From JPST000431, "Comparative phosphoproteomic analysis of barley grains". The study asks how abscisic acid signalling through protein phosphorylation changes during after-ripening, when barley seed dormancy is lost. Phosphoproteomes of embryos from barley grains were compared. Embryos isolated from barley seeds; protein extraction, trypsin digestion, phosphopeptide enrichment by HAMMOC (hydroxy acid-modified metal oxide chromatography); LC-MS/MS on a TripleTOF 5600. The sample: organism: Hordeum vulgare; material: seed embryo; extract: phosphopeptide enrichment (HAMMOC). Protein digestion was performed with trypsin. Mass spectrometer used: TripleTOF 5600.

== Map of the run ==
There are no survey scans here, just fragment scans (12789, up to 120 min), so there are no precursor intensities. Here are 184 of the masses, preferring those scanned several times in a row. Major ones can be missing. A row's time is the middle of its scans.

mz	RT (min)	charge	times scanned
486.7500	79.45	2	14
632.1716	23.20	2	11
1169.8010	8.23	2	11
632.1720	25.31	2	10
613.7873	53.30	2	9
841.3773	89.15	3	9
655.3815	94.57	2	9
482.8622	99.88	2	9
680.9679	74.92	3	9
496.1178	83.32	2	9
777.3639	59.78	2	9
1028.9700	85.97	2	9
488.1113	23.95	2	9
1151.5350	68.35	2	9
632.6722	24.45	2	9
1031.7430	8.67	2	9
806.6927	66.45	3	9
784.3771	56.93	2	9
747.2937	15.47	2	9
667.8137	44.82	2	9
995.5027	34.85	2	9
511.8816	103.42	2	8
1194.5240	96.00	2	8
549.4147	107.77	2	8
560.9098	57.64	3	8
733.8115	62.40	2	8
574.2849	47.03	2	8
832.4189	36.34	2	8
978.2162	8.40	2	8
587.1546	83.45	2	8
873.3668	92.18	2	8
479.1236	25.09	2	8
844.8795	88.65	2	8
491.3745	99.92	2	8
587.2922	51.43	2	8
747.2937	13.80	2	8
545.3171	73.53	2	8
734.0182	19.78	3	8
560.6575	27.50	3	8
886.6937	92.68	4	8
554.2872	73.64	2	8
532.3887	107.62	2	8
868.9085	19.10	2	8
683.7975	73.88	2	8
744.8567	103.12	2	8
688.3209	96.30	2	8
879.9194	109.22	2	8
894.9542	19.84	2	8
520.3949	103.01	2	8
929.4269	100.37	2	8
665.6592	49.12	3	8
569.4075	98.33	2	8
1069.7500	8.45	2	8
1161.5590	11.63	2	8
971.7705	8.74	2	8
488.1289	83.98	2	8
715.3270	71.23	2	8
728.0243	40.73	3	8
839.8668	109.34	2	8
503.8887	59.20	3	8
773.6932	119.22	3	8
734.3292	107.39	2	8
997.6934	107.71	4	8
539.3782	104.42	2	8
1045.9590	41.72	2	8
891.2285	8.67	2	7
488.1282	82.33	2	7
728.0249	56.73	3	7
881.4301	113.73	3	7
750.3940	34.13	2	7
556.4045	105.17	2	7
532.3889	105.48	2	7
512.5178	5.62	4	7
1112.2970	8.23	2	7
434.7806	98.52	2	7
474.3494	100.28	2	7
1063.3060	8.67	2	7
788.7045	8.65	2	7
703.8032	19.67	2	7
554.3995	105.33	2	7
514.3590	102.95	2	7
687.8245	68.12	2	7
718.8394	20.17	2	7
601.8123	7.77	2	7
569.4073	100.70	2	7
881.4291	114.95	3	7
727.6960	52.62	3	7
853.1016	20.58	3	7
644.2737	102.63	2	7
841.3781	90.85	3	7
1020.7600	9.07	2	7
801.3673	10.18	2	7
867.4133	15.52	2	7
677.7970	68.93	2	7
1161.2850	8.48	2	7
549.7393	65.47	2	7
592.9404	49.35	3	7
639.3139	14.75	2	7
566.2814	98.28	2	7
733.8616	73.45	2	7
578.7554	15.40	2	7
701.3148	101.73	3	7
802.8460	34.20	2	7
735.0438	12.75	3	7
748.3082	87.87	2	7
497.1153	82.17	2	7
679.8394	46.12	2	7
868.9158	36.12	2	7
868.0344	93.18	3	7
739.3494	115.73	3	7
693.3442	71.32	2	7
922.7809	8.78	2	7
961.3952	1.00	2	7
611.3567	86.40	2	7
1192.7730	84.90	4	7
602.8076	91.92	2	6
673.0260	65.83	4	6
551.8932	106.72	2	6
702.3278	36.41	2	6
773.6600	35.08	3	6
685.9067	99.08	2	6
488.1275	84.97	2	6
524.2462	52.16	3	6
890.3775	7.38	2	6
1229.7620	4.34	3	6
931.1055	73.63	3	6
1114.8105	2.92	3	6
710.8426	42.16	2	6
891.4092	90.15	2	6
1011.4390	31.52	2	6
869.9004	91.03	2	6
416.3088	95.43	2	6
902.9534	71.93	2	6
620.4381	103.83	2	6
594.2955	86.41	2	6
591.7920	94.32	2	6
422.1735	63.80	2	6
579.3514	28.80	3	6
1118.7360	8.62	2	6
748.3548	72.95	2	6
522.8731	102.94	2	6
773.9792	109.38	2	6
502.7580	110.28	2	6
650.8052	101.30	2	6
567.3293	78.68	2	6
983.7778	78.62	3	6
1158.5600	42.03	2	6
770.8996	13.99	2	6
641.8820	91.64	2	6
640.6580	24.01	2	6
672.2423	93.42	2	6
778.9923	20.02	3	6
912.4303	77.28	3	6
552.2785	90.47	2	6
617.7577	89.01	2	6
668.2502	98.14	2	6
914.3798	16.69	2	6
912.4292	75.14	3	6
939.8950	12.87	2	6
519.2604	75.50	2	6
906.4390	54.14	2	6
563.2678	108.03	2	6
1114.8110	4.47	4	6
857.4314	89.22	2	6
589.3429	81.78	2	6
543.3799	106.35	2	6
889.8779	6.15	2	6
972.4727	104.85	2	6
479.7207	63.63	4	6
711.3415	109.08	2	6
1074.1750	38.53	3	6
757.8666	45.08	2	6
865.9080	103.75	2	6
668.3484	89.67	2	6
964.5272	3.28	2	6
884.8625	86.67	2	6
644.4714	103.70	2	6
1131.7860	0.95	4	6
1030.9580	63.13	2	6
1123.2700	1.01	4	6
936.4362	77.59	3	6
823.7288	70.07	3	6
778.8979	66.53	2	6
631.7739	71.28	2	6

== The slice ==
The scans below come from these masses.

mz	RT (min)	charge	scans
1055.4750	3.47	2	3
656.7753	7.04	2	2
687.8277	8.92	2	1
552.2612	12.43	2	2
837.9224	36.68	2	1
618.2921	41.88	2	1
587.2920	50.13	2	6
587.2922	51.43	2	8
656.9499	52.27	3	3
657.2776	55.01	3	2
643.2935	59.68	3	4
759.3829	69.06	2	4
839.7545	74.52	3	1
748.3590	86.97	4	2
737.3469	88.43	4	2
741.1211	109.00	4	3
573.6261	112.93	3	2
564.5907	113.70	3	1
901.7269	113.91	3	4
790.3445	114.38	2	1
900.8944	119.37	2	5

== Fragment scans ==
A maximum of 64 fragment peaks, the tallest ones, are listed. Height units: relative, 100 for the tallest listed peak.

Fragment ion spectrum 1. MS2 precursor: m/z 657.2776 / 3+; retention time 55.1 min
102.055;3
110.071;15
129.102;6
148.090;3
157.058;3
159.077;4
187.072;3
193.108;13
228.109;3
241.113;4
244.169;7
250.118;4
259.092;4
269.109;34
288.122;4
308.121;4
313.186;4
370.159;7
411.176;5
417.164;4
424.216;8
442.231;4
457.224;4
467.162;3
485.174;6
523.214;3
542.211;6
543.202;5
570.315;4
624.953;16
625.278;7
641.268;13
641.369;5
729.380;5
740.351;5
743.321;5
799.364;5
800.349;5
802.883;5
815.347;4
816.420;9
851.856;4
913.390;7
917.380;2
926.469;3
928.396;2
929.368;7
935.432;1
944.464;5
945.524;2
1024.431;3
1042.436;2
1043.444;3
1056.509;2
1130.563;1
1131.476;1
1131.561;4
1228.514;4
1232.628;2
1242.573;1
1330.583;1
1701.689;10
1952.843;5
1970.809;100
Peak labels: E immonium 102.06 | H immonium 110.07 | y1-H2O 129.10 | a2 241.11 | y2 244.17 | b2 269.11 | y3-H2O 313.19 | b3 370.16 | int TGEE 417.16 | y4-H2O 442.23 | b4-H2O 467.16 | b4 485.17 | b5 542.21 | y5-H2O 570.32 | b6 641.27 | y6-H2O 641.37 | y7-NH3 729.38 | y14^2 743.32 | y8 913.39 | b9 928.40 | y9-H3PO4 944.46 | y9-H2O 1024.43 | y9 1042.44 | y11 1228.51 | y16 1701.69
Top candidate: HMTN(+0.98)GVTGEES(+79.97)SAKESPK
Posterior probability: 0.70

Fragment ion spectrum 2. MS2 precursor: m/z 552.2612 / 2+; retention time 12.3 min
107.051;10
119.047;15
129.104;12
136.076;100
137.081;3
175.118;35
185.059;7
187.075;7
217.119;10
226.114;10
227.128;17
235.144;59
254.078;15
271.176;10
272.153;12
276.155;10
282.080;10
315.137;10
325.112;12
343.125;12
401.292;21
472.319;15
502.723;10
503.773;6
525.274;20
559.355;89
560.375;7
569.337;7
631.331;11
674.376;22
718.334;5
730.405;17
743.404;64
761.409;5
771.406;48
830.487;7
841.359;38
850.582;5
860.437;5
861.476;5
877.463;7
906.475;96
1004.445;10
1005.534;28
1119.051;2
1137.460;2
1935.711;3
Peak labels: Y immonium 136.08 | y1 175.12 | a2 235.14 | y2-NH3 271.18 | y3 401.29 | y4 472.32 | y8^2 502.72 | y5 559.36 | y6 674.38 | b7-H3PO4 718.33 | y7-H3PO4 743.40 | y8-H3PO4 906.48 | y8 1004.45
Top candidate: VYS(+79.97)DSALIR
Posterior probability: 0.99

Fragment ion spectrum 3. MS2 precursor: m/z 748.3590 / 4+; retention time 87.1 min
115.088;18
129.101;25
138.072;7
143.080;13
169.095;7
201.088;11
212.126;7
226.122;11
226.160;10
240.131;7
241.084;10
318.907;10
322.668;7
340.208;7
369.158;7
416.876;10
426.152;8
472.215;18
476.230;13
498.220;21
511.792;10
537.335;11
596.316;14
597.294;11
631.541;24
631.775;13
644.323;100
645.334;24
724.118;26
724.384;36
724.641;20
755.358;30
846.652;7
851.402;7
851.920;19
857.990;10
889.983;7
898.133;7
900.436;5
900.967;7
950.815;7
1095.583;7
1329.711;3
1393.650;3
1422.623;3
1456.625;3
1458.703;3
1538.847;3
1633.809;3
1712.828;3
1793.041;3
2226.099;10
Peak labels: a2 115.09 | y1-H2O 129.10 | b2 143.08 | int PAA 240.13 | y6^2 322.67 | y4 476.23 | int PAAEE 498.22 | y6 644.32 | int PPPQQP 645.33 | y7-NH3 755.36 | y8 900.44 | b26^2 1422.62
Top candidate: AAEEAPKVEEQKPQPS(+79.97)PPPQQPAAEEK
Posterior probability: 0.60

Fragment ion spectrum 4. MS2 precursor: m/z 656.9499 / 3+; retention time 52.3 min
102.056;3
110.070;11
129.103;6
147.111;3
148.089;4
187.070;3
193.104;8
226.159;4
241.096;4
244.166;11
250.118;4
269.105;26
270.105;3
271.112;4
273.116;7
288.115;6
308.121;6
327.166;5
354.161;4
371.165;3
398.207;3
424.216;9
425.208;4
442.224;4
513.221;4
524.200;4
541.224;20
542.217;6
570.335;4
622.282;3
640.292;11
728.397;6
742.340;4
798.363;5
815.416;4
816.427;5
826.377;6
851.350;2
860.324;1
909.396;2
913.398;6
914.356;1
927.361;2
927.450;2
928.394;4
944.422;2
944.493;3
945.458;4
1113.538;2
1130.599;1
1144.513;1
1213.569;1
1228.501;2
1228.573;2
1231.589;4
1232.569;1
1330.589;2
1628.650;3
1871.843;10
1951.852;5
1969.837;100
Peak labels: E immonium 102.06 | H immonium 110.07 | y1-H2O 129.10 | y1 147.11 | y2 244.17 | b2 269.11 | b5^2 271.11 | int TNG 273.12 | b7^2 371.17 | y4-H3PO4 442.22 | y9-NH3^2 513.22 | b5-NH3 524.20 | b5 541.22 | y5-H3PO4 570.34 | b6-H2O 622.28 | b6 640.29 | y7-H3PO4 728.40 | b8 798.36 | y8-H3PO4 815.42 | y7 826.38 | b9-H2O 909.40 | y8 913.40 | y11 1228.50 | y12-H3PO4 1231.59
Top candidate: HMTNGVTGEESSAKES(+79.97)PK
Posterior probability: 0.90
Alternative assignments: HMTNGVTGEESS(+79.97)AKESPK - 0.05
Localization is not certain.

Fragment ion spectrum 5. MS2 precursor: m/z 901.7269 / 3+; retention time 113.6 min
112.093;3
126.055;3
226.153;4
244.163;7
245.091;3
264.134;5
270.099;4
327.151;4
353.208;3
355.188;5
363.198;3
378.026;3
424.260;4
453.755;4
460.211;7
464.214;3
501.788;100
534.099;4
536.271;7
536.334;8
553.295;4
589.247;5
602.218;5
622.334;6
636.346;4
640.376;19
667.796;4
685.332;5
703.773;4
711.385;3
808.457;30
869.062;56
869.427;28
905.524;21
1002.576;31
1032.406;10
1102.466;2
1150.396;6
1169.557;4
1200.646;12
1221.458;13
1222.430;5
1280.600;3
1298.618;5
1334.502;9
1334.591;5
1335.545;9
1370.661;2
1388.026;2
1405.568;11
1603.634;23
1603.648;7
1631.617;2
Peak labels: y2-H2O 226.15 | y2 244.16 | y4-H2O 424.26 | b4 460.21 | y10^2 501.79 | b5 589.25 | b11-H2O^2 602.22 | y13-H3PO4^2 636.35 | y6 640.38 | y13^2 685.33 | y8 808.46 | precursor-H3PO4^3 869.06 | y9 905.52 | y10 1002.58 | b19^2 1032.41 | b10 1150.40 | y11 1169.56 | y12-H3PO4 1200.65 | b11 1221.46 | y12-H2O 1280.60 | y12 1298.62 | b13 1405.57 | b15-H3PO4 1603.63
Top candidate: SRSEESDDEDAIAES(+79.97)PPPAPTPTPK
Posterior probability: 0.99

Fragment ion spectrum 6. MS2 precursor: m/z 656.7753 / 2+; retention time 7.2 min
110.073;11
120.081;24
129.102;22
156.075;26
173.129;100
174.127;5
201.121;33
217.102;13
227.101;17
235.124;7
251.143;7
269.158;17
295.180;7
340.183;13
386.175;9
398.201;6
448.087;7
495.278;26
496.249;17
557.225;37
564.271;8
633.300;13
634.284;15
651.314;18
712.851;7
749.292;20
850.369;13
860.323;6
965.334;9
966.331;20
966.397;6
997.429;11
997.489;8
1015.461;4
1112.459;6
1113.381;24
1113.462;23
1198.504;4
Peak labels: H immonium 110.07 | F immonium 120.08 | y1 156.08 | a2 173.13 | b2 201.12 | int PE 227.10 | y2 269.16 | int PEL 340.18 | y3 398.20 | b5 564.27 | b6-H2O 633.30 | y6-H3PO4 651.31 | y6 749.29 | y7-H2O 860.32
Top candidate: TVFSESS(+79.97)PELH
Posterior probability: 0.70
Alternative assignments: TVFSES(+79.97)SPELH - 0.30
Localization is not certain.

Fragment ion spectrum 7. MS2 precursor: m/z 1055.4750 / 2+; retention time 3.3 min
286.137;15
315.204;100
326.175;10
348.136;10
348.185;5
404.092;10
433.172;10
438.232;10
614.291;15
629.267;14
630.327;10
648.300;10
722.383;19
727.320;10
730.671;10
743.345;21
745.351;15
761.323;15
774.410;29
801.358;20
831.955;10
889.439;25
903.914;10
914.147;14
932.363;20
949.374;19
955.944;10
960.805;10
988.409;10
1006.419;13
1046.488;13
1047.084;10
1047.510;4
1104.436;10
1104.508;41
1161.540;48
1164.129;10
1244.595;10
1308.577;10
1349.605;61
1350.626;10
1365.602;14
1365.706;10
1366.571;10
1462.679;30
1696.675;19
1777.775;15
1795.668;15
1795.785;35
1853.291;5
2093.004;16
Peak labels: b3 286.14 | y3 315.20 | b4 433.17 | b7-H2O 743.35 | y8 774.41 | b8-NH3 801.36 | y9 889.44 | y19-H2O^2 903.91 | b10-H2O 988.41 | b10 1006.42 | precursor-H2O^2 1046.49 | y11 1047.51 | y12 1104.51 | y13 1161.54 | y15 1349.61 | y16 1462.68 | b18 1696.68
Top candidate: DAVM(+15.99)NTIGMGGGTN(+0.98)GSTDVPAK
Posterior probability: 0.95

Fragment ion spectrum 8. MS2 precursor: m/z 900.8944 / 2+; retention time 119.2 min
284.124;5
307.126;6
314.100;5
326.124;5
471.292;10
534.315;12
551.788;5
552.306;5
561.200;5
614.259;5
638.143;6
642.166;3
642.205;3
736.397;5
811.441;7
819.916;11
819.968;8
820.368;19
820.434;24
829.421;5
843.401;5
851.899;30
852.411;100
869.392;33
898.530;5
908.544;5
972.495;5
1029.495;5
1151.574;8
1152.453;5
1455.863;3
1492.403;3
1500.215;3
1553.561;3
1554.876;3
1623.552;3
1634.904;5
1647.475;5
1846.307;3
Peak labels: no ion series assigned
Top candidate: unassigned

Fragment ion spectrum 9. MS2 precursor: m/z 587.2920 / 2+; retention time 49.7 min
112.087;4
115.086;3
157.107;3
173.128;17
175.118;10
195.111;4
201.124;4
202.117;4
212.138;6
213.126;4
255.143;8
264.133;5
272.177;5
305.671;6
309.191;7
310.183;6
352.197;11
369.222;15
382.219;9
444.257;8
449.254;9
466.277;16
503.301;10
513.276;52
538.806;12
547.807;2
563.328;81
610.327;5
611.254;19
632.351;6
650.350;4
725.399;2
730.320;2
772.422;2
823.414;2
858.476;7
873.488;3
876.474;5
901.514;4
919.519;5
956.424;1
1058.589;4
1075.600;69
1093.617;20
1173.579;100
Peak labels: R-NH3 immonium 112.09 | y1-H2O 157.11 | a2 173.13 | y1 175.12 | int PP 195.11 | b2 201.12 | y2-NH3 255.14 | b6-H3PO4^2 305.67 | y3-NH3 352.20 | y3 369.22 | b4 444.26 | y4-NH3 449.25 | y4 466.28 | b5-H3PO4 513.28 | y5 563.33 | b6-H3PO4 610.33 | b5 611.25 | y6-H3PO4 632.35 | y6 730.32 | y8-NH3 956.42 | precursor 1173.58
Top candidate: SISRS(+79.97)PPPPR
Posterior probability: 0.99

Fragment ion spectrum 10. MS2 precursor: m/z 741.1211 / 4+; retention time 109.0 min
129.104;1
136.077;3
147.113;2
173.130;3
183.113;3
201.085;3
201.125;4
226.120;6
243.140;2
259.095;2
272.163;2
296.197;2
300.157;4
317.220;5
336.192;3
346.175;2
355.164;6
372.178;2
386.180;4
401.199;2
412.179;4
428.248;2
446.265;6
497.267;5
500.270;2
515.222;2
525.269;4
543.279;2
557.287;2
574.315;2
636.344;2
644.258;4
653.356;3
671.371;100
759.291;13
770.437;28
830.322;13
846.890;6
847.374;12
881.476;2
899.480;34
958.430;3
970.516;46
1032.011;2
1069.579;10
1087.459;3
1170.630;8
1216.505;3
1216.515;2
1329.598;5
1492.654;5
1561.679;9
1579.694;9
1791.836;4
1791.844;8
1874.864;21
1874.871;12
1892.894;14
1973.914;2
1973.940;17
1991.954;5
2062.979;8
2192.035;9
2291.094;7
Peak labels: b2^2 136.08 | y1 147.11 | int SL-CO 173.13 | int SL-H2O 183.11 | int AE 201.09 | int SL 201.13 | int PQ 226.12 | int TVA 272.16 | int VAE 300.16 | y3 317.22 | y6^2 336.19 | int PQE 355.16 | int EEL 372.18 | b3 386.18 | y4-H2O 428.25 | y4 446.27 | int KEEL 500.27 | b4 515.22 | int PQEGL 525.27 | y5-NH3 557.29 | y5 574.32 | b5 644.26 | y6-H2O 653.36 | y6 671.37 | b6 759.29 | y7 770.44 | b7 830.32 | b14^2 846.89 | y8-H2O 881.48 | y8 899.48 | b8 958.43 | y9 970.52 | b18^2 1032.01 | y10 1069.58 | b9 1087.46 | y11 1170.63 | b10 1216.51 | b11 1329.60 | b12 1492.65 | b13-H2O 1561.68 | b13 1579.69 | b15 1791.84 | b16-H2O 1874.87 | b16 1892.89 | b17-H2O 1973.94 | b17 1991.95 | b18 2062.98 | b19 2192.04 | b20 2291.09
Top candidate: RNDEEDAKEELYSLVTVAEVPQEGLK
Posterior probability: 0.99

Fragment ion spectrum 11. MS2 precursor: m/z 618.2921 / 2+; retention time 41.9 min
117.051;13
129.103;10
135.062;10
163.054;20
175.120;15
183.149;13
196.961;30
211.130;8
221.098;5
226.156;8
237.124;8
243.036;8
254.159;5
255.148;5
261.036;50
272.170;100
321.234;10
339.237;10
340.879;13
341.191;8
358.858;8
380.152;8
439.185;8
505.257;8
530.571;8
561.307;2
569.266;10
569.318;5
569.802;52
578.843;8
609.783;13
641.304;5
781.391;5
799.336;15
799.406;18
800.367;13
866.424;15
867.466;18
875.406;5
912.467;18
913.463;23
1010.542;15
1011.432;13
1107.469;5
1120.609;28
Peak labels: y1 175.12 | b2 226.16 | y2-H2O 254.16 | y2-NH3 255.15 | y2 272.17 | b3-H2O 321.23 | b3 339.24 | y3-H3PO4 341.19 | y10-H3PO4^2 505.26 | precursor-NH3^2 609.78 | y6-H3PO4 641.30 | b9-H3PO4 866.42 | y9-H3PO4 912.47 | y10 1107.47
Top candidate: KPLGTNADS(+79.97)PR
Posterior probability: 0.99

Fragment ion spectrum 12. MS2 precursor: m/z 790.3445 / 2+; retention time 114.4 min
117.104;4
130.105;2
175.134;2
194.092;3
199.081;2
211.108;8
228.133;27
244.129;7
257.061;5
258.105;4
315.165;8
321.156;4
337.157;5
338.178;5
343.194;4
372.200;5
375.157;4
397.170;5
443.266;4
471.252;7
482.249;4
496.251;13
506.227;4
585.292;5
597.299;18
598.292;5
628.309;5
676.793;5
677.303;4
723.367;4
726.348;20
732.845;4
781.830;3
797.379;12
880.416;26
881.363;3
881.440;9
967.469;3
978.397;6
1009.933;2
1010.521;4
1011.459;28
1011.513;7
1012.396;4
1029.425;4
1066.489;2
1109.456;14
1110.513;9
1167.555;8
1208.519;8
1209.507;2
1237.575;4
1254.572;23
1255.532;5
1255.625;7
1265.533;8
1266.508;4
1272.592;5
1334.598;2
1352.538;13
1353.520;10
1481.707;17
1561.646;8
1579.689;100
Peak labels: b2-NH3 211.11 | b2 228.13 | int SGV 244.13 | b3 315.17 | y2-NH3 321.16 | y2 338.18 | b5 471.25 | y4 496.25 | y9-H3PO4^2 506.23 | y5 597.30 | y12^2 676.79 | y6 726.35 | precursor-NH3^2 781.83 | y7 797.38 | y8-H3PO4 880.42 | y8 978.40 | y9-H3PO4 1011.46 | y10-H3PO4 1110.51 | y11-H3PO4 1167.56 | y10 1208.52 | y12-H3PO4 1254.57 | y11 1265.53 | y12 1352.54 | precursor 1579.69
Top candidate: VQSGVMT(+79.97)AETGTYR
Posterior probability: 0.99

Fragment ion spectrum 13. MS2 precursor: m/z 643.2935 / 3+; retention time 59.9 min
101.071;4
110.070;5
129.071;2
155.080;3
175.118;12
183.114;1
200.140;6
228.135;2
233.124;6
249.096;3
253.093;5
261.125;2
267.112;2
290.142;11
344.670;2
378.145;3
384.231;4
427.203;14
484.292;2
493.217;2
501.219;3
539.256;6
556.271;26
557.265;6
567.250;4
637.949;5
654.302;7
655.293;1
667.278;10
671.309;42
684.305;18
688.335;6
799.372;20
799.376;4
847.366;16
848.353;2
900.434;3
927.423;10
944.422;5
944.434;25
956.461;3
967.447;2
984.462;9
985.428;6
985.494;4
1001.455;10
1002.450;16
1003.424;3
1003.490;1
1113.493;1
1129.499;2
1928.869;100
Peak labels: Q immonium 101.07 | H immonium 110.07 | int GP 155.08 | y1 175.12 | a2 200.14 | b2 228.14 | int HD 253.09 | y2 290.14 | b3 384.23 | y3 427.20 | y8^2 501.22 | b5-NH3 539.26 | y5-NH3 667.28 | b6 671.31 | y5 684.31 | b7 799.37 | y6 847.37 | b8 927.42 | y7 944.42 | b9 984.46 | y8 1001.46 | y9 1129.50
Top candidate: NLRGDDQQGPYQEHDR
Posterior probability: 0.99

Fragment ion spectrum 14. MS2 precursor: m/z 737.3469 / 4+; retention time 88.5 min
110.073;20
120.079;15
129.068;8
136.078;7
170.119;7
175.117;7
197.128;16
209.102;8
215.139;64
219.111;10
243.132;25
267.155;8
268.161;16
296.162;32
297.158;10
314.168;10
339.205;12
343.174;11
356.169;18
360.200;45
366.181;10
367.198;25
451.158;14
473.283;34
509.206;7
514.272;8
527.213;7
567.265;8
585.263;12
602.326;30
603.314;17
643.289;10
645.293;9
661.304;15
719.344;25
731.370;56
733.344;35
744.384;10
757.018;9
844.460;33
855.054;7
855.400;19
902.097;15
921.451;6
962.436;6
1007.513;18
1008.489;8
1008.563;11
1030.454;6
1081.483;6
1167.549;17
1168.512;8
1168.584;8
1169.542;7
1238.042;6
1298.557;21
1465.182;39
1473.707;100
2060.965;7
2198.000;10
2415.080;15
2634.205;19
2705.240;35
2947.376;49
Peak labels: H immonium 110.07 | F immonium 120.08 | Y immonium 136.08 | y1 175.12 | int AH 209.10 | a2 215.14 | int AF 219.11 | b2 243.13 | b3-H2O 296.16 | b3 314.17 | y4-NH3 343.17 | int FAH 356.17 | y4 360.20 | y7^2 366.18 | b4-H2O 367.20 | y5 473.28 | b5-H2O 514.27 | y6 602.33 | y7 731.37 | y8 844.46 | y24^3 902.10 | y9 1007.51 | y18^2 1030.45 | y10 1167.55 | b19-H2O 2198.00 | y21 2415.08
Top candidate: EIAAFFAHVTHETGHMC(+57.02)YIEEIGGAR
Posterior probability: 0.90

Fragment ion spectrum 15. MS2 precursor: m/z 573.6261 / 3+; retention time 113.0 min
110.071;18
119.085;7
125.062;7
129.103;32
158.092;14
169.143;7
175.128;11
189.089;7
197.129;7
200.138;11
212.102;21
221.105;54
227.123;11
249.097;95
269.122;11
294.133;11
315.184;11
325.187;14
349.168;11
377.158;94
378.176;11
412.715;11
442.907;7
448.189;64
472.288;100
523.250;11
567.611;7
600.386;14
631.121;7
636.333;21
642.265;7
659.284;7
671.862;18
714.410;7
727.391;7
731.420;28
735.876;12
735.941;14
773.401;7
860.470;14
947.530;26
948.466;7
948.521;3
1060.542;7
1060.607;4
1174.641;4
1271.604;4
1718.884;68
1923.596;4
Peak labels: H immonium 110.07 | y1-NH3 158.09 | int PV 197.13 | int PN 212.10 | a2 221.11 | b2 249.10 | int PNI 325.19 | a3 349.17 | b3 377.16 | b7-NH3^2 378.18 | b4 448.19 | y4 472.29 | y5 600.39 | y11^2 636.33 | b6-NH3 642.27 | b6 659.28 | y12^2 671.86 | y6-NH3 714.41 | y13-NH3^2 727.39 | y6 731.42 | y13^2 735.88 | y7 860.47 | y10 1174.64
Top candidate: (-17.03)-QHQAPNISEMKPVTR
Posterior probability: 0.99

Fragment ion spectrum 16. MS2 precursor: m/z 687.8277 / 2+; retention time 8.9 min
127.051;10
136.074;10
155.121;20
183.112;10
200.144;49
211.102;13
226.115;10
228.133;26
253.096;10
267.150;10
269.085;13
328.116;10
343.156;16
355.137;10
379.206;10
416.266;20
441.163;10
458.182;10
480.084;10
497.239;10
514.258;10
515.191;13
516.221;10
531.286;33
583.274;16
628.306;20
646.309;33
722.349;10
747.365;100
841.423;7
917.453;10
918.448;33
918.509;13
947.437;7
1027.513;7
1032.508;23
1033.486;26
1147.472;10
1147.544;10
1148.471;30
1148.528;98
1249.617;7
Peak labels: b2 228.13 | b3 343.16 | y3 416.27 | b4-NH3 441.16 | b4 458.18 | y4-NH3 514.26 | y4 531.29 | b6 628.31 | y5 646.31 | y6 747.37 | y8 917.45 | y9 1032.51 | y10 1147.54
Top candidate: NLDDGITDDQLR
Posterior probability: 0.99

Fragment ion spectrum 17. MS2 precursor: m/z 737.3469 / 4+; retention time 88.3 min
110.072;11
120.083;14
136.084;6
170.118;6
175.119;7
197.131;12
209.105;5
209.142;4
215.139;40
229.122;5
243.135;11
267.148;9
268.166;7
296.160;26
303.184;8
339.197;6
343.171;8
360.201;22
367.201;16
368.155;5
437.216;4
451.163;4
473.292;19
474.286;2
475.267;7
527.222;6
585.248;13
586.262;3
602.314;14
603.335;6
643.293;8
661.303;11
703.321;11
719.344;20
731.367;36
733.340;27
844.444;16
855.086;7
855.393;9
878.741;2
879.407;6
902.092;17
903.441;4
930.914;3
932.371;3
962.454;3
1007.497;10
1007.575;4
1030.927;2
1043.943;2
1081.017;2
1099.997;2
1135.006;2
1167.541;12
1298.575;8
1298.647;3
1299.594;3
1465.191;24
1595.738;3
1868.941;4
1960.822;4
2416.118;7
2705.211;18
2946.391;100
The same precursor as scan 14 and at about the same time. Recurring here: that scan's y4, y5, y6, y7, y8, y9, y10 and y24^3.
Peak labels: H immonium 110.07 | F immonium 120.08 | y1 175.12 | int AH 209.11 | a2 215.14 | b2 243.14 | b3-H2O 296.16 | y4-NH3 343.17 | y4 360.20 | b4-H2O 367.20 | int THE 368.16 | int AAFF 437.22 | y5 473.29 | y6 602.31 | y7 731.37 | y8 844.44 | y24^3 902.09 | y9 1007.50 | y10 1167.54 | y11 1298.58
Top candidate: EIAAFFAHVTHETGHMC(+57.02)YIEEIGGAR
Posterior probability: 0.90

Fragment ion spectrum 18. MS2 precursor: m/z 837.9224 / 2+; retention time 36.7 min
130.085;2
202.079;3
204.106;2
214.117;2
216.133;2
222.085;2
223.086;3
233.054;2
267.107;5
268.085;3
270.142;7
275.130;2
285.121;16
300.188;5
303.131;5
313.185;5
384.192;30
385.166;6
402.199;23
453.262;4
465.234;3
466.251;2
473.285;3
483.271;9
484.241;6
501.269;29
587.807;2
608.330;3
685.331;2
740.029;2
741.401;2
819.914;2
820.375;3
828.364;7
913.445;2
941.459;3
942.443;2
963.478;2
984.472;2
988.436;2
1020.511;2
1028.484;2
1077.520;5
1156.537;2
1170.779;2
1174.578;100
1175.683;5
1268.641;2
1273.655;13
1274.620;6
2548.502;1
Peak labels: y1-NH3 130.09 | b2 202.08 | y2-H2O 216.13 | a3 275.13 | b3-H2O 285.12 | b3 303.13 | b4-H2O 384.19 | b4-NH3 385.17 | b4 402.20 | b5-NH3 484.24 | b5 501.27 | y9 963.48 | y10 1020.51 | y11 1077.52 | y12 1174.58 | y13 1273.66
Top candidate: NSTVVPGGGAIDMEISK
Posterior probability: 0.90

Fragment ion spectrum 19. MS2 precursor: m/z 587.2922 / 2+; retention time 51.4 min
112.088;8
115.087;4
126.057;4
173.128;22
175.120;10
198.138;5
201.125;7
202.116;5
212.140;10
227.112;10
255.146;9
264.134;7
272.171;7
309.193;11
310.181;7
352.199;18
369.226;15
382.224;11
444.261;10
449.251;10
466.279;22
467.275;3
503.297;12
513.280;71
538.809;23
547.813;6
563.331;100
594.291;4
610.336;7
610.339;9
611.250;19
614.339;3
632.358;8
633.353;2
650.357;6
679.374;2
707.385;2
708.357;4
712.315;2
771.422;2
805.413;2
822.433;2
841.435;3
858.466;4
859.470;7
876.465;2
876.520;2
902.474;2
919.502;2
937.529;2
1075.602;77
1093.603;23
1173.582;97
Same precursor as scan 9, but 2 min later. The peaks in common include scan 9's b2, b4, b5, y1, y3, y4 and y5.
Peak labels: R-NH3 immonium 112.09 | a2 173.13 | y1 175.12 | b2 201.13 | y2-NH3 255.15 | y2 272.17 | y3-NH3 352.20 | y3 369.23 | b4 444.26 | y4-NH3 449.25 | y4 466.28 | b5-H3PO4 513.28 | y5 563.33 | b6-H3PO4 610.34 | b5 611.25 | y6-H3PO4 632.36 | b7-H3PO4 707.39 | y6-H2O 712.32 | precursor 1173.58
Top candidate: SISRS(+79.97)PPPPR
Posterior probability: 0.98

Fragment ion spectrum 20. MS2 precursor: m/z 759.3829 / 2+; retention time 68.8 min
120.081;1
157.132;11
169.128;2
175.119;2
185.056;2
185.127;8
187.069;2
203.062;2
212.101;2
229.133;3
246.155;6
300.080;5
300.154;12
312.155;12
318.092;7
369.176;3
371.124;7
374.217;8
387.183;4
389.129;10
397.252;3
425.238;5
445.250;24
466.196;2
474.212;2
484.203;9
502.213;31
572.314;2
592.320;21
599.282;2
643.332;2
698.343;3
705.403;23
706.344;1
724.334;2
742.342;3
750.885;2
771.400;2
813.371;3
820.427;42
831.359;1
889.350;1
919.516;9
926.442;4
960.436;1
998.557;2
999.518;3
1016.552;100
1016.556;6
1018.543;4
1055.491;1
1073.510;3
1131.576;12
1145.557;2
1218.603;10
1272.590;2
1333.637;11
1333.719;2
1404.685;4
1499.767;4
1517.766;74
Peak labels: F immonium 120.08 | a2 157.13 | y1 175.12 | b2 185.13 | y2-NH3 229.13 | y2 246.16 | int DSD-H2O 300.08 | b3 300.15 | int DPV 312.16 | int DSD 318.09 | b4-H2O 369.18 | y3 374.22 | b4 387.18 | int ADSD 389.13 | int PVDL 425.24 | y4 445.25 | b5-H2O 484.20 | b5 502.21 | y5 592.32 | b7 698.34 | y6 705.40 | b8 813.37 | y7 820.43 | b9 926.44 | y9-H2O 998.56 | y9-NH3 999.52 | y9 1016.55 | b10-H2O 1055.49 | b10 1073.51 | y10 1131.58 | y11 1218.60 | b12 1272.59 | y12 1333.64 | y13 1404.69
Top candidate: IADSDPVDLFAQAR
Posterior probability: 0.99

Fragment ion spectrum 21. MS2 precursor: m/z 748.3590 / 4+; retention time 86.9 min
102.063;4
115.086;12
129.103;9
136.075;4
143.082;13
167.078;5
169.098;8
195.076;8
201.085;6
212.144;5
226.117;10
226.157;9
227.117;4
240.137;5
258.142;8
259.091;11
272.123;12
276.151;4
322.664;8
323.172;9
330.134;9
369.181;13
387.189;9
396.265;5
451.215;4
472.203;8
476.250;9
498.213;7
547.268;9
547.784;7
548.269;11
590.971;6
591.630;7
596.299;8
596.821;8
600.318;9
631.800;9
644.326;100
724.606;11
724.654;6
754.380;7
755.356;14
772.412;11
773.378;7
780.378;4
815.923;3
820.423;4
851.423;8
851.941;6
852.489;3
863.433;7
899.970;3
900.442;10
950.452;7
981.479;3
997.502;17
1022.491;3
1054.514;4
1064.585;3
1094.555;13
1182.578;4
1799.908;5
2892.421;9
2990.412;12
Peak labels: a2 115.09 | y1-H2O 129.10 | b2 143.08 | int AP 169.10 | int PQ 226.12 | int PK 226.16 | int PAA 240.14 | y2-H2O 258.14 | int EE 259.09 | b3 272.12 | y2 276.15 | y6^2 322.66 | int PQP 323.17 | y3-H2O 387.19 | b5 472.20 | y5 547.27 | y10^2 547.78 | y11^2 596.30 | y6 644.33 | y7-H2O 754.38 | y7-NH3 755.36 | b16-H3PO4^2 851.42 | y8 900.44 | y9 997.50 | b10 1054.51 | y10 1094.56 | b11 1182.58 | precursor 2990.41
Top candidate: AAEEAPKVEEQKPQPS(+79.97)PPPQQPAAEEK
Posterior probability: 0.90

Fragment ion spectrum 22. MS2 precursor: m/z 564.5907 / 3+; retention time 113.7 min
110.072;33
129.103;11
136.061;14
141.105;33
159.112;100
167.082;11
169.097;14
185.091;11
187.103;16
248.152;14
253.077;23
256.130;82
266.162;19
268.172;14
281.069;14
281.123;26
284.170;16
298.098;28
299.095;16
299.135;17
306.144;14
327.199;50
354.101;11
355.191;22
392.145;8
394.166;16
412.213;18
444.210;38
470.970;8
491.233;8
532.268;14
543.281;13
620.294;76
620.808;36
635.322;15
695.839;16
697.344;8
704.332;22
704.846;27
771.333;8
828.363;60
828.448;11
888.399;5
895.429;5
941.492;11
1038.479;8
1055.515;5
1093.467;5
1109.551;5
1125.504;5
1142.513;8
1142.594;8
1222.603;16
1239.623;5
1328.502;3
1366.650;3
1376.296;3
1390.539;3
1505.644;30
Peak labels: H immonium 110.07 | a2 159.11 | int PS-H2O 167.08 | b2-H2O 169.10 | int PS 185.09 | b2 187.10 | b3-H3PO4 256.13 | y2-H2O 266.16 | int PSN-H2O 281.12 | y2 284.17 | int PSN 299.14 | b3 354.10 | b4-H3PO4 355.19 | int PSNL 412.21 | y3 444.21 | y4 543.28 | y11^2 620.29 | y13-H3PO4^2 704.33 | y7 828.36 | y9-NH3 1038.48 | y9 1055.52 | y10-NH3 1125.50 | y10 1142.51 | y13 1505.64
Top candidate: SVS(+79.97)VPSNLGNNVC(+57.02)HK
Posterior probability: 0.80
Alternative assignments: S(+79.97)VSVPSNLGNNVC(+57.02)HK - 0.15
Localization is not certain.

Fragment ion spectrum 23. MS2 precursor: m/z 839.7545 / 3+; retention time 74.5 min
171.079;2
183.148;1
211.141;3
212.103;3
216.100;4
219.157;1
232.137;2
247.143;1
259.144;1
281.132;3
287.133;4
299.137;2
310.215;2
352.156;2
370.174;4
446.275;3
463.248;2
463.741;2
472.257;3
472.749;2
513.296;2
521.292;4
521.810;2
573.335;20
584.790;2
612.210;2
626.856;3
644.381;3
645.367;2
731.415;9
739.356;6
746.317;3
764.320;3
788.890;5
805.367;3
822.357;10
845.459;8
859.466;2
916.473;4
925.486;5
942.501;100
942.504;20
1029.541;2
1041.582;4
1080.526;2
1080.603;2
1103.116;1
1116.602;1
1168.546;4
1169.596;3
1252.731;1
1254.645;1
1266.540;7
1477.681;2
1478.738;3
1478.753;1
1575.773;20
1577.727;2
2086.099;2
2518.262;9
Peak labels: int PN 212.10 | b2 216.10 | a3 259.14 | b3 287.13 | int PNS 299.14 | int PLV 310.22 | int PNSA 370.17 | y9-NH3^2 463.25 | y10^2 521.29 | y5 573.34 | b12-H3PO4^2 584.79 | y6 644.38 | y7 731.42 | y8 845.46 | y9-NH3 925.49 | y9 942.50 | y10 1041.58 | b12 1266.54 | b15 1575.77
Top candidate: NTAFSSLVAHS(+79.97)APLVPNSAPLTSR
Posterior probability: 0.40
Alternative assignments: NTAFS(+79.97)SLVAHSAPLVPNSAPLTSR - 0.30; NTAFSS(+79.97)LVAHSAPLVPNSAPLTSR - 0.20
Localization is not certain.

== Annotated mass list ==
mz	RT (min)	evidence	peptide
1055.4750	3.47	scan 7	DAVM(+15.99)NTIGMGGGTN(+0.98)GSTDVPAK
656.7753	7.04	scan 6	TVFSESS(+79.97)PELH (site uncertain)
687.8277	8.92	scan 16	NLDDGITDDQLR
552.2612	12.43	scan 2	VYS(+79.97)DSALIR
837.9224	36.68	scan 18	NSTVVPGGGAIDMEISK
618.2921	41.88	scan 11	KPLGTNADS(+79.97)PR
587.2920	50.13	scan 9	SISRS(+79.97)PPPPR
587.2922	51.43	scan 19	SISRS(+79.97)PPPPR
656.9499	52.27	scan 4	HMTNGVTGEESSAKES(+79.97)PK (site uncertain)
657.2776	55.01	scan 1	HMTN(+0.98)GVTGEES(+79.97)SAKESPK (uncertain)
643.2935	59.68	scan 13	NLRGDDQQGPYQEHDR
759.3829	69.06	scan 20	IADSDPVDLFAQAR
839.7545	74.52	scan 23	NTAFSSLVAHS(+79.97)APLVPNSAPLTSR (site uncertain)
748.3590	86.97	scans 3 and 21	AAEEAPKVEEQKPQPS(+79.97)PPPQQPAAEEK
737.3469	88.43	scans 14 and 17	EIAAFFAHVTHETGHMC(+57.02)YIEEIGGAR
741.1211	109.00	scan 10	RNDEEDAKEELYSLVTVAEVPQEGLK
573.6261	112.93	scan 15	(-17.03)-QHQAPNISEMKPVTR
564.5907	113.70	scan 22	SVS(+79.97)VPSNLGNNVC(+57.02)HK (site uncertain)
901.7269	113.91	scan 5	SRSEESDDEDAIAES(+79.97)PPPAPTPTPK
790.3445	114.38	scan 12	VQSGVMT(+79.97)AETGTYR
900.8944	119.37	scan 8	no label